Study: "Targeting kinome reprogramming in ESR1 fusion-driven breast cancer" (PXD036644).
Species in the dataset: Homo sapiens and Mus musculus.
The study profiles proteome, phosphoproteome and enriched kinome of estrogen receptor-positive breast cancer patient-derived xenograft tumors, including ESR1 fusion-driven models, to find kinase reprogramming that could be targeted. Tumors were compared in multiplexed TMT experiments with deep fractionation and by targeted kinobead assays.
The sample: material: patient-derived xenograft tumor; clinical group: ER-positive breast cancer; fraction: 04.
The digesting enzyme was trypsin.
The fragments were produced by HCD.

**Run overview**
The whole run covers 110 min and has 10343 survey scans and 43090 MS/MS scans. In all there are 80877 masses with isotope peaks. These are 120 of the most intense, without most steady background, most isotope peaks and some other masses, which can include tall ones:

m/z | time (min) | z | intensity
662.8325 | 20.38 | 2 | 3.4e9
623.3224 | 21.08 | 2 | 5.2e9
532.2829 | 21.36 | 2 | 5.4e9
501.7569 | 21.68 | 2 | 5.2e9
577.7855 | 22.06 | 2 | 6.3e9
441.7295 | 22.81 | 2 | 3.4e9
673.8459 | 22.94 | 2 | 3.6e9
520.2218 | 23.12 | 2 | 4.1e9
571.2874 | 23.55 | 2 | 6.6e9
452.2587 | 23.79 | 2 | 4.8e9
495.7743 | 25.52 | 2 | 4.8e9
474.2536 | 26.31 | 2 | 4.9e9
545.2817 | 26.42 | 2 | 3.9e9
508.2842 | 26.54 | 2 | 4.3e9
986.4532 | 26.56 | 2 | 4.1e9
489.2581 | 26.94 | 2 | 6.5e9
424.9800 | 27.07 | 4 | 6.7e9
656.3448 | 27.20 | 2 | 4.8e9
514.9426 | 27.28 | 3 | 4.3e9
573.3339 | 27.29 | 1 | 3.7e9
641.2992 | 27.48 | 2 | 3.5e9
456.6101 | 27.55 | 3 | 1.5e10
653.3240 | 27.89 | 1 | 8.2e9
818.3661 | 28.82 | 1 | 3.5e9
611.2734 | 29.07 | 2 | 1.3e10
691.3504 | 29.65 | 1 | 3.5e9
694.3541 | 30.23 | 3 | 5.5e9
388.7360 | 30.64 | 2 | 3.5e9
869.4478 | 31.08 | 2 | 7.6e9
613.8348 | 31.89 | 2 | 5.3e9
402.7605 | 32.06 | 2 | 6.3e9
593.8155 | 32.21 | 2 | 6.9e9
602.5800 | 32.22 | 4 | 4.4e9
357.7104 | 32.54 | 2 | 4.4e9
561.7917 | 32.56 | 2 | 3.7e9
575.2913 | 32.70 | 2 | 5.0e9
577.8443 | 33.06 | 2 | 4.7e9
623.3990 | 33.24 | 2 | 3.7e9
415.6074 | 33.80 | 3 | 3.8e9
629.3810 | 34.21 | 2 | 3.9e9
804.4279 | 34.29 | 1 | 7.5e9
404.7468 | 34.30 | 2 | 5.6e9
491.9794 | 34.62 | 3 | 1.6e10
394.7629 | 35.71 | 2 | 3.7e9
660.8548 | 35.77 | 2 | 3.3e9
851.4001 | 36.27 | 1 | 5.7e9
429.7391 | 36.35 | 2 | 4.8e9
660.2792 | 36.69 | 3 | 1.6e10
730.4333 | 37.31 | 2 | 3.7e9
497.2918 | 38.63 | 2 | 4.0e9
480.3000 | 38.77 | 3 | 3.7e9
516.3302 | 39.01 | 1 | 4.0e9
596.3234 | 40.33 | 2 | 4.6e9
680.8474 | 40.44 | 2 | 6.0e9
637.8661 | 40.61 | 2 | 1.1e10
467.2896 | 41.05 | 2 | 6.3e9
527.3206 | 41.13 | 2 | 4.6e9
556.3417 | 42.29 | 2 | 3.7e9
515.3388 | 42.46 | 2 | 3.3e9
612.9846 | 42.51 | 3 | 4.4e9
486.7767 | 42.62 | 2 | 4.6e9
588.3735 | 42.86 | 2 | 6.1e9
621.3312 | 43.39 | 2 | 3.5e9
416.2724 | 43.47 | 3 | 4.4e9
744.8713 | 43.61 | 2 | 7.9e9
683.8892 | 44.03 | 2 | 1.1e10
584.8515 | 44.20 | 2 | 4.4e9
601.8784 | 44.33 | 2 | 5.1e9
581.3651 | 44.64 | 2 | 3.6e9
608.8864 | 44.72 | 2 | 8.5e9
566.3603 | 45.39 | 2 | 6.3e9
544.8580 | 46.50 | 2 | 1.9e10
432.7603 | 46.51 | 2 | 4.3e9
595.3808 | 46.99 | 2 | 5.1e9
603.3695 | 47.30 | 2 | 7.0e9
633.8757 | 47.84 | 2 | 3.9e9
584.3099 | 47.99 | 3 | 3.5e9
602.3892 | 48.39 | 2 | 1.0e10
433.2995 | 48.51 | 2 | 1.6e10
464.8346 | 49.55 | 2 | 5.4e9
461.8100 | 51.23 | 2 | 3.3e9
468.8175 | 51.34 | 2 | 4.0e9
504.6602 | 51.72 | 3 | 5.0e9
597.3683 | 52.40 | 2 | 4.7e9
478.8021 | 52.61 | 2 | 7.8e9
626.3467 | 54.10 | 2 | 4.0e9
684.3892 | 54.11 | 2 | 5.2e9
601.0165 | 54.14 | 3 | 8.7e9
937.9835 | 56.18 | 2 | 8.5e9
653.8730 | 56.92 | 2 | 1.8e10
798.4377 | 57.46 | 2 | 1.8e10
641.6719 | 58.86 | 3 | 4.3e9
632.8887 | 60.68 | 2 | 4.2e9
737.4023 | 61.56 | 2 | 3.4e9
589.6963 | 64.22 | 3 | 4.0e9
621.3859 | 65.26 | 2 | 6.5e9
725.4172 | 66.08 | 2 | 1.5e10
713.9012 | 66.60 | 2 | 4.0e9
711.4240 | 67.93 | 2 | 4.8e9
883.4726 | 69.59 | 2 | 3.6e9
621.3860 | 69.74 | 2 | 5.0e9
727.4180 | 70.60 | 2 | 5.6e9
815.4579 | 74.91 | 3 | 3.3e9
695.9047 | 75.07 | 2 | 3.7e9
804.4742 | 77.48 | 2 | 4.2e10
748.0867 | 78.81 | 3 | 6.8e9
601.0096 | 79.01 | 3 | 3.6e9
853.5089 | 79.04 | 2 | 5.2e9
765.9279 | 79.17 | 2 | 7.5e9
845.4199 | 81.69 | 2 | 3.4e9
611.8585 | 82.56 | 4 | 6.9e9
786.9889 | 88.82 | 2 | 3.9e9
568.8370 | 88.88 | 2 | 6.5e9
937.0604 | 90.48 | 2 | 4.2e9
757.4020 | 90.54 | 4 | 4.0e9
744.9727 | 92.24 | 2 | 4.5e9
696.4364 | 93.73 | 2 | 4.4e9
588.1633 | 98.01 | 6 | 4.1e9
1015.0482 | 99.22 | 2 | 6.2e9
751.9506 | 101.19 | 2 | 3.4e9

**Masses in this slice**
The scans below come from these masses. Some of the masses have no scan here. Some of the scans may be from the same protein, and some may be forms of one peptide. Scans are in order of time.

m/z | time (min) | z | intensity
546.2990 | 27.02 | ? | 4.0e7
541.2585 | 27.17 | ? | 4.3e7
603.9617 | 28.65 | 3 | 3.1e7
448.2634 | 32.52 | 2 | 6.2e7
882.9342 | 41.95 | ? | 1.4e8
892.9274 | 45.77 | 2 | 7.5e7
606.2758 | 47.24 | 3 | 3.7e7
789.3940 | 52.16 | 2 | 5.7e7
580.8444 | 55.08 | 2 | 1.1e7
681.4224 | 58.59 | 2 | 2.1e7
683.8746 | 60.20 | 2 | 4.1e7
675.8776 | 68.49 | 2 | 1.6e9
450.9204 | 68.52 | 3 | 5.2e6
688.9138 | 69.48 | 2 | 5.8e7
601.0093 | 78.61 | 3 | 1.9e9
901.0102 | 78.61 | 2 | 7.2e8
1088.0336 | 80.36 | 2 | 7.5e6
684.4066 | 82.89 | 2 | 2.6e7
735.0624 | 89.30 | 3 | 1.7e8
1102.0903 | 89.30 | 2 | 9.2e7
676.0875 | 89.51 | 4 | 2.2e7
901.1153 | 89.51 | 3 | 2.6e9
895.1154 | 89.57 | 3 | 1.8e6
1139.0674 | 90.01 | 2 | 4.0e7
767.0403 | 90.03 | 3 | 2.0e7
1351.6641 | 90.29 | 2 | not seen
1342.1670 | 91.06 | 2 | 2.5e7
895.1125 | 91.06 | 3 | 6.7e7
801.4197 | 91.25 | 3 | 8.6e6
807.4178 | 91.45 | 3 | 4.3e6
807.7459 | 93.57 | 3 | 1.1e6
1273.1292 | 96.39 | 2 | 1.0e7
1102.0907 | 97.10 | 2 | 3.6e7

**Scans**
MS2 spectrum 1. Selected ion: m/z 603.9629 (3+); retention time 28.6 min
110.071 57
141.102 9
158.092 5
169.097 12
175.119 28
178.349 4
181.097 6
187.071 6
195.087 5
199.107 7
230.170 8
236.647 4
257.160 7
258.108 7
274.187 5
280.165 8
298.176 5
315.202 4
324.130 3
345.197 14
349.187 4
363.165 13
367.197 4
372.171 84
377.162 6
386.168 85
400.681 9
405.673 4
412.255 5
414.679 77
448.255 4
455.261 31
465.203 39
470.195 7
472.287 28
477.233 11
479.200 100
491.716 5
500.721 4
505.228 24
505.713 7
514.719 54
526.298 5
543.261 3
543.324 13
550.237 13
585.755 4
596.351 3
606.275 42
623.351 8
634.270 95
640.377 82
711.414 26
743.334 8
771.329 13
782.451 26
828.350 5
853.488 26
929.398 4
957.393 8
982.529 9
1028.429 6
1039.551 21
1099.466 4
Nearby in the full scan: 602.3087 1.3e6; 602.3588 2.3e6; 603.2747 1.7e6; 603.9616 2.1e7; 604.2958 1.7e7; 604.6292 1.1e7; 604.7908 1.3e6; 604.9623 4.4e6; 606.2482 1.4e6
Putative peptide: [TMT6plex]-DC[Carbamidomethyl]EHGEAAAPAPTVR
Conf.: confident
Competing matches: -
Protein: RNA polymerase II elongation factor ELL (ELL, P55199, Homo sapiens)
Ions assigned: immonium H 110.071; AP-CO internal 141.102; y1-NH3 158.092; AP internal 169.097; y1 175.119; PT-H2O internal 181.097; GE internal 187.071; HG internal 195.087; PT internal 199.107; cleaved tag 230.170; y4(2+) 236.647; y2-NH3 257.160; GEA internal 258.108; y2 274.187; PTV-H2O internal 280.165; PTV internal 298.176; EHG internal 324.130; b1 345.197; PAPT internal 367.197; b4-H2O(2+) 377.162; b4(2+) 386.168; b5-H2O(2+) 405.673; b5(2+) 414.679; y4-NH3 455.261; b6-H2O(2+) 470.195; y4 472.287; a2 477.233; b6(2+) 479.200; b2 505.228; b7-H2O(2+) 505.713; b7(2+) 514.719; y5-NH3 526.298; y5 543.324; b8(2+) 550.237; b9(2+) 585.755; a3 606.275; y6-NH3 623.351; b3 634.270; y6 640.377; y7 711.414; a4 743.334; b4 771.329; y8 782.451; b5 828.350; y9 853.488; a6 929.398; b6 957.393; y10 982.529; b7 1028.429; y11 1039.551; b8 1099.466

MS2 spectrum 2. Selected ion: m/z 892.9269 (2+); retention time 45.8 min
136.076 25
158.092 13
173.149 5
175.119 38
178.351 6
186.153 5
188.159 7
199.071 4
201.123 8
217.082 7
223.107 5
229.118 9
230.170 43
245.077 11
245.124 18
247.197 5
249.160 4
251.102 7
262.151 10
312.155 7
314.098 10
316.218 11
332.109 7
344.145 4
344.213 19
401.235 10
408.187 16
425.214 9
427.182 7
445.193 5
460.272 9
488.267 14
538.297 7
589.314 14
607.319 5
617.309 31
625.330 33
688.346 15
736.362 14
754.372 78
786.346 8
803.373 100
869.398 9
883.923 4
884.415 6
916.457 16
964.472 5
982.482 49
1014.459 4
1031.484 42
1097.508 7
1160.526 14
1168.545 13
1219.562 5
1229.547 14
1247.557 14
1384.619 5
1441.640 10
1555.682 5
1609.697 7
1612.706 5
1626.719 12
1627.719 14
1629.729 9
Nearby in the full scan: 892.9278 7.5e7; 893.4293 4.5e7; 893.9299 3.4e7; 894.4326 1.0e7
Putative peptide: [TMT6plex]-NGSEADIDESLYSR
Conf.: confident
Competing matches: -
Protein: Ubiquitin-like modifier-activating enzyme 1 (Uba1, Q02053, Mus musculus)
Ions assigned: immonium Y 136.076; y1-NH3 158.092; y1 175.119; SE-H2O internal 199.071; SL internal 201.123; SE internal 217.082; YS-CO internal 223.107; DI internal 229.118; cleaved tag 230.170; DE internal 245.077; y2-NH3 245.124; YS internal 251.102; y2 262.151; DES-H2O internal 314.098; a1 316.218; DES internal 332.109; DID internal 344.145; b1 344.213; b2 401.235; y3-NH3 408.187; y3 425.214; IDES internal 445.193; a3 460.272; b3 488.267; y4 538.297; a4 589.314; y5-H2O 607.319; b4 617.309; y5 625.330; b5 688.346; y6-H2O 736.362; y6 754.372; b6-NH3 786.346; b6 803.373; y7 869.398; precursor-H2O(2+) 883.923; precursor-NH3(2+) 884.415; b7 916.457; y8-H2O 964.472; y8 982.482; b8-NH3 1014.459; b8 1031.484; y9 1097.508; b9 1160.526; y10 1168.545; a10 1219.562; b10-H2O 1229.547; b10 1247.557; y12 1384.619; y13 1441.640

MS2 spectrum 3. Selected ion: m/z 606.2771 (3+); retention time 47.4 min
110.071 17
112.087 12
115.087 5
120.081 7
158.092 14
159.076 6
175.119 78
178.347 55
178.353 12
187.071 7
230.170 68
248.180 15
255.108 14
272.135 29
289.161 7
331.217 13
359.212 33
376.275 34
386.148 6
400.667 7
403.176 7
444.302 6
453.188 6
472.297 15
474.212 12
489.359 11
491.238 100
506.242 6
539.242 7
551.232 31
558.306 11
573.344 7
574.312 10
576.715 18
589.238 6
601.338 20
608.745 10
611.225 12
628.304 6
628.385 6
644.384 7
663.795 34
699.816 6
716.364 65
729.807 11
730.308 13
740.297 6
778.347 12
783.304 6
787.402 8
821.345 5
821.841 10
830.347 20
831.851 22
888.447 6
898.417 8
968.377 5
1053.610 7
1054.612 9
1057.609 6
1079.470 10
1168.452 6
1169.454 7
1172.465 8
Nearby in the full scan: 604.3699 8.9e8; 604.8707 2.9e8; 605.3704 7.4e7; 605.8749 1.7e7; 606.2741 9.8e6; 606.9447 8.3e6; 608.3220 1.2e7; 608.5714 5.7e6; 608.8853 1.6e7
Putative peptide: [TMT6plex]-ELEDATETADAMNR with a sodium ion in place of a proton (+21.982 Da); the site is not settled
Conf.: probable
Competing matches: -
Protein: Myosin-9 (Myh9, Q8VDD5, Mus musculus)
Ions assigned: immonium R-NH3 112.087; y1-NH3 158.092; DA-CO internal 159.076; y1 175.119; DA internal 187.071; cleaved tag 230.170; y2-NH3 272.135; y2 289.161; a1 331.217; b1 359.212; y3-NH3 403.176; a2 444.302; b2 472.297; y4-NH3 474.212; y4 491.238; y10(2+) 551.232; a3 573.344; y5-NH3 589.238; b3 601.338; y11(2+) 608.745; b4 716.364; y13(2+) 729.807; y13(2+)+i 730.308; y7 778.347; b5 787.402; b6 888.447

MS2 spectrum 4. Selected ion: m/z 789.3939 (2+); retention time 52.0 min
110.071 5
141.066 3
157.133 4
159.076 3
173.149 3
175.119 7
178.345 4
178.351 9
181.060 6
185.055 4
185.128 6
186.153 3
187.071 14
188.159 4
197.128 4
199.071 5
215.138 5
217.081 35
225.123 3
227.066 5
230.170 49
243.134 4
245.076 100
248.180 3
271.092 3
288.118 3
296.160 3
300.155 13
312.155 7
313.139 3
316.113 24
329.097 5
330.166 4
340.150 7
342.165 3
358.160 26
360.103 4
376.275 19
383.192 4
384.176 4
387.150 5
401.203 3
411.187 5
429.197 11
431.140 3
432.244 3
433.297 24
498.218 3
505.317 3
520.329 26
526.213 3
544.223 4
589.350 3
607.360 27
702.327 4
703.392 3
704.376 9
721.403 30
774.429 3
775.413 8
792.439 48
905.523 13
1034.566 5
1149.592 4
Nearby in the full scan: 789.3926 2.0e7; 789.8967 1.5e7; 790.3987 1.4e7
Putative peptide: DELADEIANSSGK[TMT6plex]
Conf.: confident
Competing matches: -
Protein: Myosin-9 (Myh9, Q8VDD5, Mus musculus)
Ions assigned: LA-CO internal 157.133; AD-CO internal 159.076; LA internal 185.128; AD internal 187.071; EL-CO internal 215.138; a2 217.081; EL-H2O internal 225.123; b2-H2O 227.066; cleaved tag 230.170; EL internal 243.134; b2 245.076; LAD internal 300.155; ADE internal 316.113; a3 330.166; b3-H2O 340.150; b3 358.160; y1 376.275; a4 401.203; b4-H2O 411.187; b4 429.197; y2 433.297; y3 520.329; b5-H2O 526.213; b5 544.223; y4-H2O 589.350; y4 607.360; y5-H2O 703.392; y5-NH3 704.376; y5 721.403; y6-H2O 774.429; y6-NH3 775.413; y6 792.439; y7 905.523; y8 1034.566; y9 1149.592

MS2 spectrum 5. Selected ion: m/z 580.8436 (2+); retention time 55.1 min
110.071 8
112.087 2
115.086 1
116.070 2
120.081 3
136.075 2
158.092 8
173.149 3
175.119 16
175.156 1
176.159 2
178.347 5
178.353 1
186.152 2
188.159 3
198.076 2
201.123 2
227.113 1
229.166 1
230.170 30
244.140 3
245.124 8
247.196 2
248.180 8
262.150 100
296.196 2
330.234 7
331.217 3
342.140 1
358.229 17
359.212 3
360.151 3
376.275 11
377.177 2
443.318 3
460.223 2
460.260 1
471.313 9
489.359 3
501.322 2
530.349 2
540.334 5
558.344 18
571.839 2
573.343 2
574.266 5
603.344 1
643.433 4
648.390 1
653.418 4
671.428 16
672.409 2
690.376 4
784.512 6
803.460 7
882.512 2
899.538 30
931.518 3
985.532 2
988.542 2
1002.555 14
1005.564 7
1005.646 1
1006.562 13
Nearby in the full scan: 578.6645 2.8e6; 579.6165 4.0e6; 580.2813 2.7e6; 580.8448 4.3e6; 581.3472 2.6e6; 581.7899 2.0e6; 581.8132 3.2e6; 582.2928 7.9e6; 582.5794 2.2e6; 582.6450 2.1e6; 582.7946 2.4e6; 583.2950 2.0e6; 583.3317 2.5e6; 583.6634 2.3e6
Putative peptide: [TMT6plex]-QLSLLDSR
Conf.: confident
Competing matches: -
Protein: Dystonin (DST, Q03001, Homo sapiens)
Ions assigned: immonium R-NH3 112.087; y1-NH3 158.092; y1 175.119; LS internal 201.123; cleaved tag 230.170; y2-H2O 244.140; y2-NH3 245.124; y2 262.150; a1 330.234; b1 358.229; y3-NH3 360.151; y3 377.177; a2 443.318; b2 471.313; a3 530.349; b3-H2O 540.334; b3 558.344; precursor-H2O(2+) 571.839; y5 603.344; a4 643.433; b4-H2O 653.418; b4 671.428; y6 690.376; b5 784.512; y7 803.460; b6-NH3 882.512; b6 899.538

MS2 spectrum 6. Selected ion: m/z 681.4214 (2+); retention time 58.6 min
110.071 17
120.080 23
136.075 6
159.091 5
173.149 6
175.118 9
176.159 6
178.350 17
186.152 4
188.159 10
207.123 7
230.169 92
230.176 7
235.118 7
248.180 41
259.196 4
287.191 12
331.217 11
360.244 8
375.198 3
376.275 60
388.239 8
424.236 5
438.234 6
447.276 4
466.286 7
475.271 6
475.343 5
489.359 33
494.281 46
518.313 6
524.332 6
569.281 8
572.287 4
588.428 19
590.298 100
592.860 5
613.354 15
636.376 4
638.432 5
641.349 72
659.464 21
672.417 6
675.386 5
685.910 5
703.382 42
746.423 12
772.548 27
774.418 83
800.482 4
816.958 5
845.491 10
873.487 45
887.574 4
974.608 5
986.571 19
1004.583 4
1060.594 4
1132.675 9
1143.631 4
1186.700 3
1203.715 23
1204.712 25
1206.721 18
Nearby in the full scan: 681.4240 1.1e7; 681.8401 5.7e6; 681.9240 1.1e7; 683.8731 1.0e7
Putative peptide: [TMT6plex]-GTSDLAVLK[TMT6plex]
Conf.: confident
Competing matches: -
Protein: Myosin IF (Myo1f, Q8CG29, Mus musculus)
Ions assigned: cleaved tag 230.169; a1 259.196; b1 287.191; a2 360.244; y1 376.275; b2 388.239; a3 447.276; b3 475.271; y2 489.359; b4-H2O 572.287; y3 588.428; b4 590.298; y4 659.464; precursor-H2O(2+) 672.417; a5 675.386; b5 703.382; a6 746.423; y5 772.548; b6 774.418; a7 845.491; b7 873.487; y6 887.574; y7 974.608; b8 986.571

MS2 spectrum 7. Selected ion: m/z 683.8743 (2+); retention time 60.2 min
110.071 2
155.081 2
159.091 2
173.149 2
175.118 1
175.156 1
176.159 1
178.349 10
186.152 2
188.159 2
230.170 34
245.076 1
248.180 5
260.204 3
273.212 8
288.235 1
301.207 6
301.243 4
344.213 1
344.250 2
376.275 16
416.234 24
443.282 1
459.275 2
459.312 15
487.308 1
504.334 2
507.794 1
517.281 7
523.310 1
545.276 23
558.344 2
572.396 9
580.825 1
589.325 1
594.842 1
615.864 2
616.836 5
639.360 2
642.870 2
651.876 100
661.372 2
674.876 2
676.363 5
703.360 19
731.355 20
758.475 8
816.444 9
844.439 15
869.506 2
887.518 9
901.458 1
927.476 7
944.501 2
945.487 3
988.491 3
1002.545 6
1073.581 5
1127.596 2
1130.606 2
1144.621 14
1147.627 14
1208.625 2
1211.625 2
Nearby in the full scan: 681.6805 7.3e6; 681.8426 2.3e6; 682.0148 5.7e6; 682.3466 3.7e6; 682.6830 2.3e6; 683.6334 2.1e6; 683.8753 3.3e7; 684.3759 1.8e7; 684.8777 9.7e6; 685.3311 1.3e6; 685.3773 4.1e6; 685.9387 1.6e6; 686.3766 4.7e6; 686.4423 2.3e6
Putative peptide: [TMT6plex]-ADEWLM[Oxidation]K[TMT6plex]
Conf.: confident
Competing matches: -
Protein: Myosin-9 (Myh9, Q8VDD5, Mus musculus) (or a close relative)
Ions assigned: immonium W 159.091; cleaved tag 230.170; a1 273.212; b1 301.207; y1 376.275; b2 416.234; y2-CH4SO 459.312; a3 517.281; y2 523.310; b3 545.276; y3-CH4SO 572.396; precursor-CH4SO(2+) 651.876; precursor-H2O(2+) 674.876; a4 703.360; b4 731.355; y4-CH4SO 758.475; a5 816.444; b5 844.439; y5-CH4SO 887.518; b6-CH4SO 927.476; y6-CH4SO 1002.545

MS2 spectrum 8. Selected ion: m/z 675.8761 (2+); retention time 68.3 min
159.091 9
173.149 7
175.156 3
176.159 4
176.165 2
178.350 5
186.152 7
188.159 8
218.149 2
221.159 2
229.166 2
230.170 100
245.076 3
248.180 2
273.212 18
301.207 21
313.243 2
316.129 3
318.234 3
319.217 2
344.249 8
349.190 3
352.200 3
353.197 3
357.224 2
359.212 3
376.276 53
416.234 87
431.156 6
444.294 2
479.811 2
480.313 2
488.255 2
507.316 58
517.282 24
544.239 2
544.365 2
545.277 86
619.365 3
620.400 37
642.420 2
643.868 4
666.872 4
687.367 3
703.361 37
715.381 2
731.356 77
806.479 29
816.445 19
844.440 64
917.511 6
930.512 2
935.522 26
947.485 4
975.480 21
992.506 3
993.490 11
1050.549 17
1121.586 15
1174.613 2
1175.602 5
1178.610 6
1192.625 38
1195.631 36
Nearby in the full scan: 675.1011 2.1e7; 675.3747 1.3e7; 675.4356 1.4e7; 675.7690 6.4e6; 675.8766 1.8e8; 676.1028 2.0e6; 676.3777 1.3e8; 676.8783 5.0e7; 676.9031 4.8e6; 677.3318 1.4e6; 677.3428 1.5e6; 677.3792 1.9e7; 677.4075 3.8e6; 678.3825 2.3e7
Compared with scan 7, the neutral mass is about 16.00 Da lighter. The peaks in common include scan 7's b1, b2, b3, b4, b5 and y1. Moved by the same mass: scan 7's y2 to 507.316.
Putative peptide: [TMT6plex]-ADEWLMK[TMT6plex]
Conf.: confident
Competing matches: -
Protein: Myosin-9 (Myh9, Q8VDD5, Mus musculus) (or a close relative)
Ions assigned: immonium W 159.091; cleaved tag 230.170; DE internal 245.076; a1 273.212; b1 301.207; EW internal 316.129; y1 376.276; b2 416.234; DEW internal 431.156; y2 507.316; a3 517.282; DEWL internal 544.239; b3 545.277; y3 620.400; precursor-H2O(2+) 666.872; a4 703.361; b4 731.356; y4 806.479; a5 816.445; b5 844.440; y5-H2O 917.511; y5 935.522; a6 947.485; b6 975.480; y6 1050.549

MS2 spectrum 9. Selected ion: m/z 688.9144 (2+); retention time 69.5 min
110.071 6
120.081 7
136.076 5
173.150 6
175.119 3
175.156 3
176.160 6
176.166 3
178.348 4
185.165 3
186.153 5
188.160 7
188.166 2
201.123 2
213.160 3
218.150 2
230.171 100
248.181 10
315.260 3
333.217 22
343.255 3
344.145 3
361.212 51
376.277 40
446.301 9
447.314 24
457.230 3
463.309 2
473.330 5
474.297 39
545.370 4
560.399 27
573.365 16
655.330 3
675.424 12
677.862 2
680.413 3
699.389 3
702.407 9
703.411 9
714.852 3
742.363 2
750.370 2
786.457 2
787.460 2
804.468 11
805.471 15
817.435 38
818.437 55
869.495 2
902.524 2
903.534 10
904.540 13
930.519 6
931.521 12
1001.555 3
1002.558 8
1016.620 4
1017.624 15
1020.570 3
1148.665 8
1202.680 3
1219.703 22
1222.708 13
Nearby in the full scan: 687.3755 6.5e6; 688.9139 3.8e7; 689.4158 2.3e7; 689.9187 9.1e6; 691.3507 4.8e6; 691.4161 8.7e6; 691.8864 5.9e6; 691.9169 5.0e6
Putative peptide: [TMT6plex]-MLVEDIAK[TMT6plex]
Conf.: confident
Competing matches: -
Protein: Glutathione hydrolase 5 proenzyme (GGT5, P36269, Homo sapiens)
Ions assigned: LV-CO internal 185.165; LV internal 213.160; cleaved tag 230.171; a1 333.217; VED internal 344.145; b1 361.212; y1 376.277; a2 446.301; y2 447.314; LVED internal 457.230; b2 474.297; a3 545.370; y3 560.399; b3 573.365; y4 675.424; b4 702.407; y5-H2O 786.457; y5 804.468; b5 817.435; a6 902.524; y6 903.534; b6 930.519; b7 1001.555; y7 1016.620

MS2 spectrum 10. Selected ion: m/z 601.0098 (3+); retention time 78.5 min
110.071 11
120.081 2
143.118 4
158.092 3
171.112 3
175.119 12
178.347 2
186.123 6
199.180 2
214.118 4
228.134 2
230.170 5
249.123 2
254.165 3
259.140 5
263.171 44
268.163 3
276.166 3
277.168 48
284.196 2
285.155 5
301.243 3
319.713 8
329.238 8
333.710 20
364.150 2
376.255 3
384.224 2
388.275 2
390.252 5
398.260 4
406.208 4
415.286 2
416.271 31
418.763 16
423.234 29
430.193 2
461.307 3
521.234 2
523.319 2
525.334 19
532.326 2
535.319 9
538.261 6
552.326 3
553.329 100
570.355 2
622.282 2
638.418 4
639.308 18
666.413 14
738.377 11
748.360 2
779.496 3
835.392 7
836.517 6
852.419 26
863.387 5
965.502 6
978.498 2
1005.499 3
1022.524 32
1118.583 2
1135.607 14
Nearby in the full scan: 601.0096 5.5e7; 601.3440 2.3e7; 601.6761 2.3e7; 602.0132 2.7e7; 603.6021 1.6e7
Putative peptide: [TMT6plex]-VSHLLGINVTDFTR
Conf.: confident
Competing matches: -
Protein: Myosin-9 (Myh9, Q8VDD5, Mus musculus)
Ions assigned: immonium H 110.071; immonium F 120.081; LG-CO internal 143.118; y1-NH3 158.092; LG internal 171.112; y1 175.119; NV-CO internal 186.123; NV internal 214.118; IN internal 228.134; cleaved tag 230.170; FT internal 249.123; y2-NH3 259.140; b3-H2O(2+) 268.163; y2 276.166; b3(2+) 277.168; LLG internal 284.196; GIN internal 285.155; a1 301.243; b1 329.238; b4(2+) 333.710; TDF internal 364.150; GINV internal 384.224; a2 388.275; b5(2+) 390.252; b2-H2O 398.260; y3-NH3 406.208; b2 416.271; b6(2+) 418.763; y3 423.234; NVTD internal 430.193; y4-NH3 521.234; b8-H2O(2+) 523.319; a3 525.334; b8(2+) 532.326; b3-H2O 535.319; y4 538.261; b3 553.329; y5-NH3 622.282; a4 638.418; y5 639.308; b4 666.413; y6 738.377; b5 779.496; y7-NH3 835.392; b6 836.517; y7 852.419; y8 965.502; y9-NH3 1005.499; y9 1022.524; y10-NH3 1118.583; y10 1135.607

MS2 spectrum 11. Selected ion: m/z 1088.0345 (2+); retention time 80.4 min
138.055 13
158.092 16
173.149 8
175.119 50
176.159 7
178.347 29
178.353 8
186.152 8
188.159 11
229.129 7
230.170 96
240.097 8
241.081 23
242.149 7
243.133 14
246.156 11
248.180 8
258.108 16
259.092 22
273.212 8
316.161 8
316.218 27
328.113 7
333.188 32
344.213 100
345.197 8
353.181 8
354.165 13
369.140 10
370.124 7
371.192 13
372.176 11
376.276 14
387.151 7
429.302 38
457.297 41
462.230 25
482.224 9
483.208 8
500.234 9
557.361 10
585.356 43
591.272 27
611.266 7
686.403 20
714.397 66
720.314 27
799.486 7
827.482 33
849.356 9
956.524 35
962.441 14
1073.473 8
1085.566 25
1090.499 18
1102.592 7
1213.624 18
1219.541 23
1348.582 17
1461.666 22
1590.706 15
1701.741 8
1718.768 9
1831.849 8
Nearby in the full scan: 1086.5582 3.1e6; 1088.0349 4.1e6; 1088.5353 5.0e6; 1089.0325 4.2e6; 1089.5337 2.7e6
Putative peptide: [TMT6plex]-NIQELEEQLEEEESAR
Conf.: confident
Competing matches: -
Protein: Myosin-9 (Myh9, Q8VDD5, Mus musculus)
Ions assigned: y1-NH3 158.092; y1 175.119; y2-NH3 229.129; cleaved tag 230.170; QE-H2O internal 240.097; EE-H2O internal 241.081; IQ internal 242.149; EL internal 243.133; y2 246.156; QE internal 258.108; EE internal 259.092; y3-NH3 316.161; a1 316.218; y3 333.188; b1 344.213; IQE-H2O internal 353.181; ELE-H2O internal 354.165; EEQ-H2O internal 369.140; IQE internal 371.192; ELE internal 372.176; EEQ internal 387.151; a2 429.302; b2 457.297; y4 462.230; QELE internal 500.234; a3 557.361; b3 585.356; y5 591.272; a4 686.403; b4 714.397; y6 720.314; a5 799.486; b5 827.482; y7 849.356; b6 956.524; y8 962.441; y9-NH3 1073.473; b7 1085.566; y9 1090.499; b8 1213.624; y10 1219.541; y11 1348.582; y12 1461.666; y13 1590.706; y14-NH3 1701.741; y14 1718.768; y15 1831.849

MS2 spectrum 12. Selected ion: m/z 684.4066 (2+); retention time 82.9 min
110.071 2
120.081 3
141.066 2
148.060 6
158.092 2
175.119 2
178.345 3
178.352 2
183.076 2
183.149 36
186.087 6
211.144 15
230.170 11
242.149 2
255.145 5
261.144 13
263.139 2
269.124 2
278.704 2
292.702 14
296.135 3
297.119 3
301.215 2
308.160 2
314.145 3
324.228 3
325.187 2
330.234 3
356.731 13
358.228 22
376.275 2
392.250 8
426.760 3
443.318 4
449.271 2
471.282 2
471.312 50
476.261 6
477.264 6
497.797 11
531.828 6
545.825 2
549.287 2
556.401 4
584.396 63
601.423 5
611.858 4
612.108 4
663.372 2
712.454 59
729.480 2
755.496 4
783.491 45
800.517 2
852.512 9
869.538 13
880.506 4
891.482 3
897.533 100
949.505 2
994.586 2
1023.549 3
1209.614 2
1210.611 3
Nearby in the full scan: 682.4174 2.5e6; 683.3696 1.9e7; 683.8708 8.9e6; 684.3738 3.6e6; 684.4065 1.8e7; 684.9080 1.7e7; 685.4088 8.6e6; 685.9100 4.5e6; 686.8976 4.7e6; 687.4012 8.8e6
Putative peptide: [TMT6plex]-QLLQANPILE
Conf.: likely
Competing matches: [TMT6plex]-QIIQANPLLE (unlikely)
Protein: Myosin-9 (Myh9, Q8VDD5, Mus musculus) (or a close relative)
Ions assigned, taking the likeliest candidate: y1 148.060; AN-CO internal 158.092; PI-CO internal 183.149; AN internal 186.087; PI internal 211.144; cleaved tag 230.170; LQ internal 242.149; y2 261.144; QAN internal 314.145; PIL internal 324.228; NPI internal 325.187; a1 330.234; b1 358.228; a2 443.318; y4 471.282; b2 471.312; a3 556.401; b3 584.396; b4 712.454; a5 755.496; b5 783.491; a6 869.538; b6-NH3 880.506; b6 897.533; b7 994.586

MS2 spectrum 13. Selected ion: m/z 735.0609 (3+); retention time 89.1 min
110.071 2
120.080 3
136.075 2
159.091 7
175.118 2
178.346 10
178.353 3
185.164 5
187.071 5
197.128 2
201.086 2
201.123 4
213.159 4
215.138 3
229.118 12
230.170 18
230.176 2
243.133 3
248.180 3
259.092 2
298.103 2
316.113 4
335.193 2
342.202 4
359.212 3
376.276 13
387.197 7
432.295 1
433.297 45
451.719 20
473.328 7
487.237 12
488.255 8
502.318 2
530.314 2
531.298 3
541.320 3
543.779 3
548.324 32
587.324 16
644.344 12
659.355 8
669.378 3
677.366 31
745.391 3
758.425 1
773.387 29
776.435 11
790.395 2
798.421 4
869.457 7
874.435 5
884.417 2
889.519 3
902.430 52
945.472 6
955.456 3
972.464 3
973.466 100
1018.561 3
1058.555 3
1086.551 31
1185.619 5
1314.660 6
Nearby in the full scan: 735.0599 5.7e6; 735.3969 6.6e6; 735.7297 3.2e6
Putative peptide: [TMT6plex]-EEVGEEAIVELVEN[Deamidated]GK[TMT6plex]
Conf.: confident
Competing matches: -
Protein: Myosin-9 (Myh9, Q8VDD5, Mus musculus)
Ions assigned: IV-CO internal 185.164; GE internal 187.071; EA internal 201.086; EV-CO internal 201.123; IV internal 213.159; EL-CO internal 215.138; EV internal 229.118; cleaved tag 230.170; EL internal 243.133; EE internal 259.092; GEE-H2O internal 298.103; GEE internal 316.113; IVE internal 342.202; b1 359.212; y1 376.276; y2 433.297; b2 488.255; y3-H2O 530.314; y3-NH3 531.298; y3 548.324; b3 587.324; b4 644.344; y4-H2O 659.355; y4 677.366; a5 745.391; y5-H2O 758.425; b5 773.387; y5 776.435; a6 874.435; b6-H2O 884.417; y6 889.519; b6 902.430; a7 945.472; b7-H2O 955.456; b7 973.466; y7 1018.561; a8 1058.555; b8 1086.551; b9 1185.619; b10 1314.660

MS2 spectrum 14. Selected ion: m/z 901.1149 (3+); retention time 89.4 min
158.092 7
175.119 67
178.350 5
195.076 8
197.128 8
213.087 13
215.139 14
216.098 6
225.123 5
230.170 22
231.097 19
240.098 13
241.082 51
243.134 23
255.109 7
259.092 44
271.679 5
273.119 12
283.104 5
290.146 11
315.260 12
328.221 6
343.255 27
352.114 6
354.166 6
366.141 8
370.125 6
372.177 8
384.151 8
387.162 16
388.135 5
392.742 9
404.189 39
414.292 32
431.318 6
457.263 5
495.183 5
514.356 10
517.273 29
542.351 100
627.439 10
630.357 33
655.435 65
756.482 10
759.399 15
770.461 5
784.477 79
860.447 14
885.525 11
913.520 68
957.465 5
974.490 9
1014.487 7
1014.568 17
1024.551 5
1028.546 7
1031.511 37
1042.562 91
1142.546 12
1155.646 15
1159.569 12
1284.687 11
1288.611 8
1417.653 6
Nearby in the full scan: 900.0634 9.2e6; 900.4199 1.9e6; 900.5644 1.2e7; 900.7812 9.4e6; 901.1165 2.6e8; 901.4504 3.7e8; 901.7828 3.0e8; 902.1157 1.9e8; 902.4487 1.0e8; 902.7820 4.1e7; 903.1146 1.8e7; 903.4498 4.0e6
Putative peptide: [TMT6plex]-IAQLEEELEEEQGNTELINDR
Conf.: confident
Competing matches: -
Protein: Myosin-9 (Myh9, Q8VDD5, Mus musculus)
Ions assigned: y1-NH3 158.092; y1 175.119; TE-H2O internal 213.087; LE-CO internal 215.139; NT internal 216.098; LE-H2O internal 225.123; cleaved tag 230.170; TE internal 231.097; EE-H2O internal 241.082; LE internal 243.134; EE internal 259.092; y2-NH3 273.119; y2 290.146; a1 315.260; b1 343.255; LEE-H2O internal 354.166; EEE-H2O internal 370.125; LEE internal 372.177; y3-NH3 387.162; EEE internal 388.135; y3 404.189; b2 414.292; TELI internal 457.263; a3 514.356; y4 517.273; b3 542.351; a4 627.439; y5 630.357; b4 655.435; a5 756.482; y6 759.399; b5 784.477; y7 860.447; a6 885.525; b6 913.520; y8-NH3 957.465; y8 974.490; y9-NH3 1014.487; a7 1014.568; b7-H2O 1024.551; y9 1031.511; b7 1042.562; y10-NH3 1142.546; b8 1155.646; y10 1159.569; b9 1284.687; y11 1288.611; y12 1417.653

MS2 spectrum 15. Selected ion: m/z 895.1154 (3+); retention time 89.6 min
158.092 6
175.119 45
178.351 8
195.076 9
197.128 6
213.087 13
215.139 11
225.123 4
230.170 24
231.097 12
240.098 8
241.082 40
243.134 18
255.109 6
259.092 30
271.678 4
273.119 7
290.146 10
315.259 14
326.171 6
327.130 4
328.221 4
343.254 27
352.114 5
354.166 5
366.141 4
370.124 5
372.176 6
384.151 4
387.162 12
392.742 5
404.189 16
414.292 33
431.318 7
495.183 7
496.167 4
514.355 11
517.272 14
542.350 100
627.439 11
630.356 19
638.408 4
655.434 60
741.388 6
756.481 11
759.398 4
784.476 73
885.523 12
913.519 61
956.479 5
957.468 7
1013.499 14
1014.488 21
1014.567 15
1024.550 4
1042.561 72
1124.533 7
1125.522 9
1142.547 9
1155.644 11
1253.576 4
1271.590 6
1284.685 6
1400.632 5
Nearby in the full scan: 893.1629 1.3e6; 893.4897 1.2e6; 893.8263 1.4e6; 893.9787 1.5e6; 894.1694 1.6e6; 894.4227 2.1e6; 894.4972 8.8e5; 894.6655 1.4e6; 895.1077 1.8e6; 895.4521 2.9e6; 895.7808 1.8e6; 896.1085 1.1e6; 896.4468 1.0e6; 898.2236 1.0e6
Compared with scan 14, this peptide measures about 18.00 Da lighter. The peaks in common include scan 14's b8, b9, y1, y2, y3, y4, y5 and y6. Moved by the same mass: scan 14's y8 to 956.479, y9 to 1013.499.
Putative peptide: [TMT6plex]-IAQLEEELEEEQGNT[Dehydrated]ELINDR
Conf.: likely
Competing matches: -
Protein: Myosin-9 (Myh9, Q8VDD5, Mus musculus), if the peptide is right
Ions assigned: y1-NH3 158.092; y1 175.119; T[Dehydrated]E-H2O internal 195.076; T[Dehydrated]E internal 213.087; LE-CO internal 215.139; LE-H2O internal 225.123; cleaved tag 230.170; EE-CO internal 231.097; EE-H2O internal 241.082; LE internal 243.134; GNT[Dehydrated] internal 255.109; EE internal 259.092; y2-NH3 273.119; y2 290.146; a1 315.259; T[Dehydrated]EL internal 326.171; NT[Dehydrated]E internal 327.130; b1 343.254; LEE-H2O internal 354.166; LEE internal 372.176; GNT[Dehydrated]E internal 384.151; y3-NH3 387.162; y3 404.189; b2 414.292; a3 514.355; y4 517.272; b3 542.350; a4 627.439; y5 630.356; b4-NH3 638.408; b4 655.434; y6-H2O 741.388; a5 756.481; y6 759.398; b5 784.476; a6 885.523; b6 913.519; y8 956.479; y9 1013.499; a7 1014.567; b7-H2O 1024.550; b7 1042.561; y10-NH3 1124.533; b8 1155.644; y11-NH3 1253.576; b9 1284.685

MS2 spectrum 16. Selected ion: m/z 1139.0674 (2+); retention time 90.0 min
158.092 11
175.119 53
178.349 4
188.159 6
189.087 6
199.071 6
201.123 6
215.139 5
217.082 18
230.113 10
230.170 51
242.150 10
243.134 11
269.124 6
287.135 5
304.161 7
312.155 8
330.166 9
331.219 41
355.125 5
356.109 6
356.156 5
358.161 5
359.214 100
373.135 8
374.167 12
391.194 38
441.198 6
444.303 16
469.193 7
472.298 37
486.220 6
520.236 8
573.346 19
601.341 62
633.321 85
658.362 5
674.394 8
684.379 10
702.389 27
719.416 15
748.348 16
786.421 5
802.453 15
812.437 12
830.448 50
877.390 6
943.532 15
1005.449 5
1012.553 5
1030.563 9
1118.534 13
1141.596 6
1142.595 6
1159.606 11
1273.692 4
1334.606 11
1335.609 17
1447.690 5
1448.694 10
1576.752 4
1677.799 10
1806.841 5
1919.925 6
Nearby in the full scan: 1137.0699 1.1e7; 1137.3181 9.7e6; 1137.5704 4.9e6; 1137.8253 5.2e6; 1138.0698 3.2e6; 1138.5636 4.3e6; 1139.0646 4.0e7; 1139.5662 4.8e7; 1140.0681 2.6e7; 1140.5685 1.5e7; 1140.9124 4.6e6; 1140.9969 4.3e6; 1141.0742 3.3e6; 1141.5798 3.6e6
Putative peptide: [TMT6plex]-ELETQISELQEDLESER
Conf.: confident
Competing matches: -
Protein: Myosin-9 (Myh9, Q8VDD5, Mus musculus)
Ions assigned: y1-NH3 158.092; y1 175.119; SE-CO internal 189.087; SE-H2O internal 199.071; IS internal 201.123; LE-CO internal 215.139; SE internal 217.082; TQ internal 230.113; cleaved tag 230.170; QI internal 242.150; LE internal 243.134; y2-NH3 287.135; y2 304.161; ISE-H2O internal 312.155; ISE internal 330.166; a1 331.219; QED-H2O internal 355.125; EDL internal 358.161; b1 359.214; QED internal 373.135; y3-NH3 374.167; y3 391.194; a2 444.303; b2 472.298; LQED internal 486.220; y4 520.236; a3 573.346; b3 601.341; y5 633.321; a4 674.394; b4-H2O 684.379; b4 702.389; y6 748.348; a5 802.453; b5-H2O 812.437; b5 830.448; y7 877.390; b6 943.532; y8 1005.449; b7-H2O 1012.553; b7 1030.563; y9 1118.534; b8-H2O 1141.596; b8-H2O+i 1142.595; b8 1159.606; y11 1334.606; y11+i 1335.609; y12 1447.690

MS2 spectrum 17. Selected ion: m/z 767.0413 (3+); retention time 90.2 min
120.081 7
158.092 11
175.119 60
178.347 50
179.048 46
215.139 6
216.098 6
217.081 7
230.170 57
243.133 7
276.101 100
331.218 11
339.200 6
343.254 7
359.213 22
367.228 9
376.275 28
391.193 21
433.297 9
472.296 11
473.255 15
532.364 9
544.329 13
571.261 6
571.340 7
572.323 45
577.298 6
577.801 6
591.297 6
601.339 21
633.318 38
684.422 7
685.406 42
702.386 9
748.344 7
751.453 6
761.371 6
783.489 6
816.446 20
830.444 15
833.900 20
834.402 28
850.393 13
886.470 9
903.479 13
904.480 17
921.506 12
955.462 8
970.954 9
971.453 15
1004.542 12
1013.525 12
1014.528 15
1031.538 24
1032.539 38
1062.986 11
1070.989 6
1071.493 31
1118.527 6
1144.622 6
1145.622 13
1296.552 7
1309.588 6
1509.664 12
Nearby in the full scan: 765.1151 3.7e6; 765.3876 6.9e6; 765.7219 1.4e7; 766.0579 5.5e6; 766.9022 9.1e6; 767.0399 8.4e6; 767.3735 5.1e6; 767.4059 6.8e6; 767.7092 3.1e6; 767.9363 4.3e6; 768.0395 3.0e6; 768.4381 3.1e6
Relative to scan 16, this peptide measures about 21.98 Da heavier. Shared peaks include that scan's b3, b4, b5, y1, y3, y5, y6 and y9.
Putative peptide: [TMT6plex]-ELETQISELQEDLESER, carrying a sodium ion in place of a proton (+21.982 Da) at an undetermined site
Conf.: probable
Competing matches: -
Protein: Myosin-9 (Myh9, Q8VDD5, Mus musculus)
Ions assigned: y1-NH3 158.092; y1 175.119; cleaved tag 230.170; a1 331.218; b1 359.213; y3 391.193; b2 472.296; b3 601.339; y5 633.318; b4 702.386; y6 748.344; precursor-NH3(3+) 761.371; b5 830.444; y16(2+) 970.954; y16(2+)+i 971.453; b7-NH3 1013.525; y9 1118.527

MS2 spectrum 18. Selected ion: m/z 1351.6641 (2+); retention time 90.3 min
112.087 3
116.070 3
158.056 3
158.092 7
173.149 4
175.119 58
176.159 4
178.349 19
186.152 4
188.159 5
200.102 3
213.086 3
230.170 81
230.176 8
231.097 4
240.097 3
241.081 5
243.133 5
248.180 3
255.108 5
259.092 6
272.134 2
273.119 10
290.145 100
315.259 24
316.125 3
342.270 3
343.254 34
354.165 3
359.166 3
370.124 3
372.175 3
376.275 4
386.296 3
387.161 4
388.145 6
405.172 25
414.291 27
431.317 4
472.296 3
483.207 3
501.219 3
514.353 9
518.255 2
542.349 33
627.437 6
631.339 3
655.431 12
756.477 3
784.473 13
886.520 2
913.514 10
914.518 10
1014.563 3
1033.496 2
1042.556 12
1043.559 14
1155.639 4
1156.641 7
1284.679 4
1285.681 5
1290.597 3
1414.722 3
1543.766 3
Relative to scan 14, the neutral mass is about 0.99 Da heavier. The peaks in common include that scan's b4, b5, b6, b7, b8, b9, y1 and y2. Moved by the same mass: that scan's y3 to 405.172, y4 to 518.255, y5 to 631.339.
Putative peptide: [TMT6plex]-IAQLEEELEEEQGNTELIN[Deamidated]DR
Conf.: confident
Competing matches: -
Protein: Myosin-9 (Myh9, Q8VDD5, Mus musculus)
Ions assigned: immonium R-NH3 112.087; y1-NH3 158.092; y1 175.119; AQ internal 200.102; TE-H2O internal 213.086; cleaved tag 230.170; TE internal 231.097; EE-H2O internal 241.081; LE internal 243.133; EE internal 259.092; y2-H2O 272.134; y2-NH3 273.119; y2 290.145; a1 315.259; b1 343.254; LEE-H2O internal 354.165; LEE internal 372.175; a2 386.296; y3-H2O 387.161; y3-NH3 388.145; y3 405.172; b2 414.291; LEEE internal 501.219; a3 514.353; y4 518.255; b3 542.349; a4 627.437; y5 631.339; b4 655.431; a5 756.477; b5 784.473; b6 913.514; b6+i 914.518; a7 1014.563; b7 1042.556; b7+i 1043.559; b8 1155.639; b9 1284.679; b9+i 1285.681

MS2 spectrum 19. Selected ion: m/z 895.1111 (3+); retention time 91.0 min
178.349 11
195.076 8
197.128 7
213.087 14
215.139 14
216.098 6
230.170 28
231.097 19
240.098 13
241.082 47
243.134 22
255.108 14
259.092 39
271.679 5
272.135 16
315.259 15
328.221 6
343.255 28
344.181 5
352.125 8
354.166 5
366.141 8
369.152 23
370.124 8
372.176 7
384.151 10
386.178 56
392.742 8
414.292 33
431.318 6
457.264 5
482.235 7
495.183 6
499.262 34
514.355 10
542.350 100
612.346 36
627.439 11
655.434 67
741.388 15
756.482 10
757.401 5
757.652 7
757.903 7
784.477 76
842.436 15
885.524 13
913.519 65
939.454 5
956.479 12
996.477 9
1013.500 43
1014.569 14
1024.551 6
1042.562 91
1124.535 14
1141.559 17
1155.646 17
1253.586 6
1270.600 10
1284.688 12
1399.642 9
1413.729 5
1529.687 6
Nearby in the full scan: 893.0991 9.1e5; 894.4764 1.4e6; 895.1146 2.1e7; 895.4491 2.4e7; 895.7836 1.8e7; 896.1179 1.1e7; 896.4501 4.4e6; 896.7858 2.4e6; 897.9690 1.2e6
Compared with scan 14, the neutral mass is about 18.01 Da lighter. Recurring here: scan 14's b2, b3, b4, b5, b6, b7, b8 and b9. Shifted by that mass: scan 14's y2 to 272.135, y3 to 386.178, y4 to 499.262, y5 to 612.346, y6 to 741.388.
Putative peptide: [TMT6plex]-IAQLEEELEEEQGNTELIND[Dehydrated]R
Conf.: probable
Competing matches: -
Protein: Myosin-9 (Myh9, Q8VDD5, Mus musculus)
Ions assigned: TE-H2O internal 213.087; LE-CO internal 215.139; NT internal 216.098; cleaved tag 230.170; TE internal 231.097; EE-H2O internal 241.082; LE internal 243.134; y2-NH3 255.108; EE internal 259.092; y2 272.135; a1 315.259; b1 343.255; TEL internal 344.181; LEE-H2O internal 354.166; y3-NH3 369.152; LEE internal 372.176; y3 386.178; b2 414.292; TELI internal 457.264; y4-NH3 482.235; y4 499.262; a3 514.355; b3 542.350; y5 612.346; a4 627.439; b4 655.434; y6 741.388; a5 756.482; b5 784.477; y7 842.436; a6 885.524; b6 913.519; y8-NH3 939.454; y8 956.479; y9-NH3 996.477; y9 1013.500; a7 1014.569; b7-H2O 1024.551; b7 1042.562; y10-NH3 1124.535; y10 1141.559; b8 1155.646; y11-NH3 1253.586; y11 1270.600; b9 1284.688; y12 1399.642; b10 1413.729

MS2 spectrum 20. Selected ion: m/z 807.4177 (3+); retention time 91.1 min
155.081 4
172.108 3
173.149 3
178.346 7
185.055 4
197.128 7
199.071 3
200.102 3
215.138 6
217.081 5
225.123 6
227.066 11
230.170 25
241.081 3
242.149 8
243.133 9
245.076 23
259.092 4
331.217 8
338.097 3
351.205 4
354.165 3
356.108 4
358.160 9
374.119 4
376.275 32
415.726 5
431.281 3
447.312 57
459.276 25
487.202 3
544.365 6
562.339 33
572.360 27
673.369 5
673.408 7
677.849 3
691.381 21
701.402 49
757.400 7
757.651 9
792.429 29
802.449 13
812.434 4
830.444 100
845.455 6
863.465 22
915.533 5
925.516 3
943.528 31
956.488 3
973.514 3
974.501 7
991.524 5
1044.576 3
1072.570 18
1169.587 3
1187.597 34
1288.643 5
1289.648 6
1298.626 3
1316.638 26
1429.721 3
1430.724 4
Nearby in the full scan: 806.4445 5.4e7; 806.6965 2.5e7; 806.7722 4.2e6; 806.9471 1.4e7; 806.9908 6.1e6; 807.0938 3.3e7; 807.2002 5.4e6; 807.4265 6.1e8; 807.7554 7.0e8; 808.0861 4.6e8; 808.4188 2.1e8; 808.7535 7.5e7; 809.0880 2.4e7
Putative peptide: [TMT6plex]-TQLEELEDELQATEDAK[TMT6plex]
Conf.: confident
Competing matches: -
Protein: Myosin-9 (Myh9, Q8VDD5, Mus musculus) (or a close relative)
Ions assigned: QA-CO internal 172.108; QA internal 200.102; LE-CO internal 215.138; ED-CO internal 217.081; LE-H2O internal 225.123; ED-H2O internal 227.066; cleaved tag 230.170; EE-H2O internal 241.081; QL internal 242.149; LE internal 243.133; ED internal 245.076; EE internal 259.092; b1 331.217; EDE-H2O internal 356.108; LED internal 358.160; EDE internal 374.119; y1 376.275; a2 431.281; y2 447.312; b2 459.276; ELED internal 487.202; a3 544.365; y3 562.339; b3 572.360; y4-H2O 673.369; a4 673.408; y4 691.381; b4 701.402; y5 792.429; a5 802.449; b5-H2O 812.434; b5 830.444; y6-H2O 845.455; y6 863.465; a6 915.533; b6-H2O 925.516; b6 943.528; y7-H2O 973.514; y7-NH3 974.501; y7 991.524; a7 1044.576; b7 1072.570; b8-H2O 1169.587; b8 1187.597; a9 1288.643; a9+i 1289.648; b9-H2O 1298.626; b9 1316.638; b10 1429.721; b10+i 1430.724

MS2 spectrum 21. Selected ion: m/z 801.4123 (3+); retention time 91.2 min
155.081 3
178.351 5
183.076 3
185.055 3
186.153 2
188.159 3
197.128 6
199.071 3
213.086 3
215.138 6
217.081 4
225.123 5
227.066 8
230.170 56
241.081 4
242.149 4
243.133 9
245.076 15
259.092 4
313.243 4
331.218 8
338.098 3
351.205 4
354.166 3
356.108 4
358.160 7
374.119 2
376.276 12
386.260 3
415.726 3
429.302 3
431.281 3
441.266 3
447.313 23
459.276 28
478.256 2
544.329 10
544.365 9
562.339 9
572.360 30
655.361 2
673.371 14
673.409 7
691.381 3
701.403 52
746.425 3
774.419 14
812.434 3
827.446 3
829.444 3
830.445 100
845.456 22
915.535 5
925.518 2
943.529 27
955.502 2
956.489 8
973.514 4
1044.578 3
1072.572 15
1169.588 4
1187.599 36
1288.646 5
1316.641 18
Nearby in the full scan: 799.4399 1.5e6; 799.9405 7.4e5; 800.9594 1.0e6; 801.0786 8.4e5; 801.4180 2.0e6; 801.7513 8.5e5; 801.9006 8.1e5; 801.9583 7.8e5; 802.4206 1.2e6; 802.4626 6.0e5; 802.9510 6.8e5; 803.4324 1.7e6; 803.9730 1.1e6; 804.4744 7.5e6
Putative peptide: not identified

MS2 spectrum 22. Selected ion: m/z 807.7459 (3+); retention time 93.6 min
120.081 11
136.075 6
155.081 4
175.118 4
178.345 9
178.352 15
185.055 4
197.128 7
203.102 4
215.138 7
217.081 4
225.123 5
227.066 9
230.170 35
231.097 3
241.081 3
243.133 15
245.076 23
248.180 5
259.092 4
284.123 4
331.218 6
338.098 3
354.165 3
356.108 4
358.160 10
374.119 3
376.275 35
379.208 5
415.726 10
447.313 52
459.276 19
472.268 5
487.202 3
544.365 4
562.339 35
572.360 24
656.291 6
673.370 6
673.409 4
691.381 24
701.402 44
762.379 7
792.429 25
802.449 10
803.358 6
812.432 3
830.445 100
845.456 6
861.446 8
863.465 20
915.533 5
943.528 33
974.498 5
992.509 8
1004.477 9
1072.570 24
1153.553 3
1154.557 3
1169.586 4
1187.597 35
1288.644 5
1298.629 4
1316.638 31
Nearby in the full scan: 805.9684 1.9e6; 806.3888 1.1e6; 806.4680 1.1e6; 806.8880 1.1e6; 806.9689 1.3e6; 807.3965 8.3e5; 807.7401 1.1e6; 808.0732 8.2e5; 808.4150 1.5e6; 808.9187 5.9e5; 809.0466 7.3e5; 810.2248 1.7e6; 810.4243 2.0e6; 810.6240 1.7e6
Compared with scan 20, the neutral mass is about 0.98 Da heavier. The peaks in common include that scan's b8, b9, y1, y2, y3, y4, y5 and y6. Shifted by that mass: scan 20's y7 to 992.509.
Putative peptide: [TMT6plex]-TQLEELEDELQ[Deamidated]ATEDAK[TMT6plex]
Conf.: confident
Competing matches: -
Protein: Myosin-9 (Myh9, Q8VDD5, Mus musculus) (or a close relative)
Ions assigned: TE-CO internal 203.102; LE-CO internal 215.138; ED-CO internal 217.081; LE-H2O internal 225.123; ED-H2O internal 227.066; cleaved tag 230.170; TE internal 231.097; EE-H2O internal 241.081; LE internal 243.133; ED internal 245.076; EE internal 259.092; b1 331.218; EDE-H2O internal 356.108; LED internal 358.160; EDE internal 374.119; y1 376.275; y2 447.313; b2 459.276; ELED internal 487.202; a3 544.365; y3 562.339; b3 572.360; y4-H2O 673.370; a4 673.409; y4 691.381; b4 701.402; y5 792.429; a5 802.449; b5-H2O 812.432; b5 830.445; y6-H2O 845.456; y6 863.465; a6 915.533; b6 943.528; y7-H2O 974.498; y7 992.509; b7 1072.570; b8-H2O 1169.586; b8 1187.597; a9 1288.644; b9-H2O 1298.629; b9 1316.638

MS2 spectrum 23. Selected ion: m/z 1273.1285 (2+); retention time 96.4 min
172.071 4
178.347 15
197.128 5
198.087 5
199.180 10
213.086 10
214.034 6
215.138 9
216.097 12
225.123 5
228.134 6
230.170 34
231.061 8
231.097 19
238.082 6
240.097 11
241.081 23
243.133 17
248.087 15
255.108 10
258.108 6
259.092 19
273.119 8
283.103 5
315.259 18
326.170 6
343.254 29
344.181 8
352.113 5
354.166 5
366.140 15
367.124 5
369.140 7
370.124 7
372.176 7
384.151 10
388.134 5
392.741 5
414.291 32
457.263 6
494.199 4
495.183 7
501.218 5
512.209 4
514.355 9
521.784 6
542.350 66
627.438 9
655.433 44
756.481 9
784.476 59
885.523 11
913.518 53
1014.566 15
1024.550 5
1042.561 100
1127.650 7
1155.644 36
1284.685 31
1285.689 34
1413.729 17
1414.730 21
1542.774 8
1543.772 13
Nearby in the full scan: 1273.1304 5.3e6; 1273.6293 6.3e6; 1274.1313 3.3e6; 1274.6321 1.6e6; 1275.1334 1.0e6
Compared with scan 14, this peptide measures about 156.08 Da lighter. Shared peaks include that scan's b2, b3, b4, b5, b6, b7, b8 and b9.
Putative peptide: [TMT6plex]-IAQLEEELEEEQGNTELIND
Conf.: probable
Competing matches: -
Protein: Myosin-9 (Myh9, Q8VDD5, Mus musculus)
Ions assigned: GN internal 172.071; NT-H2O internal 198.087; TE-H2O internal 213.086; LE-CO internal 215.138; NT internal 216.097; LE-H2O internal 225.123; IN internal 228.134; cleaved tag 230.170; y2-NH3 231.061; TE internal 231.097; EQ-H2O internal 240.097; EE-H2O internal 241.081; LE internal 243.133; y2 248.087; GNT-H2O internal 255.108; EQ internal 258.108; EE internal 259.092; GNT internal 273.119; a1 315.259; TEL-H2O internal 326.170; b1 343.254; TEL internal 344.181; LEE-H2O internal 354.166; EEE-H2O internal 370.124; LEE internal 372.176; EEE internal 388.134; b2 414.291; TELI internal 457.263; LEEE internal 501.218; a3 514.355; b3 542.350; a4 627.438; b4 655.433; a5 756.481; b5 784.476; a6 885.523; b6 913.518; a7 1014.566; b7-H2O 1024.550; b7 1042.561; a8 1127.650; b8 1155.644; b9 1284.685; b9+i 1285.689; b10 1413.729; b10+i 1414.730; b11 1542.774; b11+i 1543.772

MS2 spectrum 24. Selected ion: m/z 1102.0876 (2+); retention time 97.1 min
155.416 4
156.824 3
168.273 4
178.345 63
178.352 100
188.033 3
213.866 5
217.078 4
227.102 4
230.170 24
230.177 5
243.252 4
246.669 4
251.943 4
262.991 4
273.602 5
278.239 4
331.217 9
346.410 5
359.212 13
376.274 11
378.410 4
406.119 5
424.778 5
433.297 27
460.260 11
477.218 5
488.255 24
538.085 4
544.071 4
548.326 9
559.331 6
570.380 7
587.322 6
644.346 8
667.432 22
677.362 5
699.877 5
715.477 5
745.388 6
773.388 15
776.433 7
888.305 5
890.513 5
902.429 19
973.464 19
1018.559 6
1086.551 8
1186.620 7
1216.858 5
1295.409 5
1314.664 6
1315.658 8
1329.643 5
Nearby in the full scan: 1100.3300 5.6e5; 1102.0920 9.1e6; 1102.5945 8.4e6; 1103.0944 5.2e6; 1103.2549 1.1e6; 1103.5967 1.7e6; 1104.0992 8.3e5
Same neutral mass as scan 13, in a different charge state, but 8 min later. The peaks in common include that scan's b8, b10, y1, y2, y3, y4, y5 and y7.
Putative peptide: [TMT6plex]-EEVGEEAIVELVEN[Deamidated]GK[TMT6plex]
Conf.: confident
Competing matches: -
Protein: Myosin-9 (Myh9, Q8VDD5, Mus musculus)
Ions assigned: cleaved tag 230.170; a1 331.217; b1 359.212; y1 376.274; y2 433.297; a2 460.260; b2 488.255; y3 548.326; a3 559.331; b3 587.322; b4 644.346; y4 677.362; a5 745.388; b5 773.388; y5 776.433; b6 902.429; b7 973.464; y7 1018.559; b8 1086.551; b10 1314.664; b10+i 1315.658

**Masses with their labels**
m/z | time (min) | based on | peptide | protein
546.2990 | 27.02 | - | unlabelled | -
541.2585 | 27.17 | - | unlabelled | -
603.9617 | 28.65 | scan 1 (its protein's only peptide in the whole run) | [TMT6plex]-DC[Carbamidomethyl]EHGEAAAPAPTVR | ELL (rests on one peptide)
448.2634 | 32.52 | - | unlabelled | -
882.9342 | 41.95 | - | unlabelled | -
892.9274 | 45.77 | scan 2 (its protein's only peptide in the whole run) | [TMT6plex]-NGSEADIDESLYSR | Uba1 (rests on one peptide)
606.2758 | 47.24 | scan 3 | [TMT6plex]-ELEDATETADAMNR + a sodium ion in place of a proton (+21.982 Da) (site open) | Myh9
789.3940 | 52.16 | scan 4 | DELADEIANSSGK[TMT6plex] | Myh9
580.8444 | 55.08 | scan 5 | [TMT6plex]-QLSLLDSR | DST
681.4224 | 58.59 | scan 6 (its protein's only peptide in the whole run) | [TMT6plex]-GTSDLAVLK[TMT6plex] | Myo1f (rests on one peptide)
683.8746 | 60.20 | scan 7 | [TMT6plex]-ADEWLM[Oxidation]K[TMT6plex] | Myh9 (or a close relative)
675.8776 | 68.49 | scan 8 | [TMT6plex]-ADEWLMK[TMT6plex] | Myh9 (or a close relative)
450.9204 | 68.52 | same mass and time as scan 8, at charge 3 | [TMT6plex]-ADEWLMK[TMT6plex] | Myh9 (or a close relative)
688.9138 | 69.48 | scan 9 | [TMT6plex]-MLVEDIAK[TMT6plex] | GGT5
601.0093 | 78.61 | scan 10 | [TMT6plex]-VSHLLGINVTDFTR | Myh9
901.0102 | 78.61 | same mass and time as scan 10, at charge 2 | [TMT6plex]-VSHLLGINVTDFTR | Myh9
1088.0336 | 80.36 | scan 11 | [TMT6plex]-NIQELEEQLEEEESAR | Myh9
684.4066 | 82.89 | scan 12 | [TMT6plex]-QLLQANPILE (I or L uncertain) | Myh9 (or a close relative)
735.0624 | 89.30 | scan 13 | [TMT6plex]-EEVGEEAIVELVEN[Deamidated]GK[TMT6plex] | Myh9
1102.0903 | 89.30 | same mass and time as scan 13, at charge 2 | [TMT6plex]-EEVGEEAIVELVEN[Deamidated]GK[TMT6plex] | Myh9
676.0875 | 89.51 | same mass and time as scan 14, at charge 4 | [TMT6plex]-IAQLEEELEEEQGNTELINDR | Myh9
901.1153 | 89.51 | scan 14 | [TMT6plex]-IAQLEEELEEEQGNTELINDR | Myh9
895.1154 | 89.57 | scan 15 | [TMT6plex]-IAQLEEELEEEQGNT[Dehydrated]ELINDR (uncertain) | Myh9, if the peptide is right
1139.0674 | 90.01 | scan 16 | [TMT6plex]-ELETQISELQEDLESER | Myh9
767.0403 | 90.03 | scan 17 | [TMT6plex]-ELETQISELQEDLESER, carrying a sodium ion in place of a proton (+21.982 Da) at an undetermined site | Myh9
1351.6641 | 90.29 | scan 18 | [TMT6plex]-IAQLEEELEEEQGNTELIN[Deamidated]DR | Myh9
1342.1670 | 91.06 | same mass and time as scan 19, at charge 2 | [TMT6plex]-IAQLEEELEEEQGNTELIND[Dehydrated]R | Myh9
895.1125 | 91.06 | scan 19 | [TMT6plex]-IAQLEEELEEEQGNTELIND[Dehydrated]R | Myh9
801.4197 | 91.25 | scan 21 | unlabelled | -
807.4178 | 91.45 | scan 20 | [TMT6plex]-TQLEELEDELQATEDAK[TMT6plex] | Myh9 (or a close relative)
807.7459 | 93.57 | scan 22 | [TMT6plex]-TQLEELEDELQ[Deamidated]ATEDAK[TMT6plex] | Myh9 (or a close relative)
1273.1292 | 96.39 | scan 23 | [TMT6plex]-IAQLEEELEEEQGNTELIND | Myh9
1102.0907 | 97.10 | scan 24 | [TMT6plex]-EEVGEEAIVELVEN[Deamidated]GK[TMT6plex] | Myh9

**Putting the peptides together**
- Scans 3, 4, 7, 8, 10, 11, 12, 13, 14, 16, 17, 18, 19, 20, 22, 23 and 24: 11 peptides of Myosin-9 (Myh9, Q8VDD5, Mus musculus). These scans cover residues 48-63, 210-219, 374-387, 581-587, 944-959, 1108-1124, 1539-1555, 1704-1716, 1731-1751 and 1899-1912 of its 1960 residues. 3 of the peptides could also come from a close relative. Scan 15 may belong here too.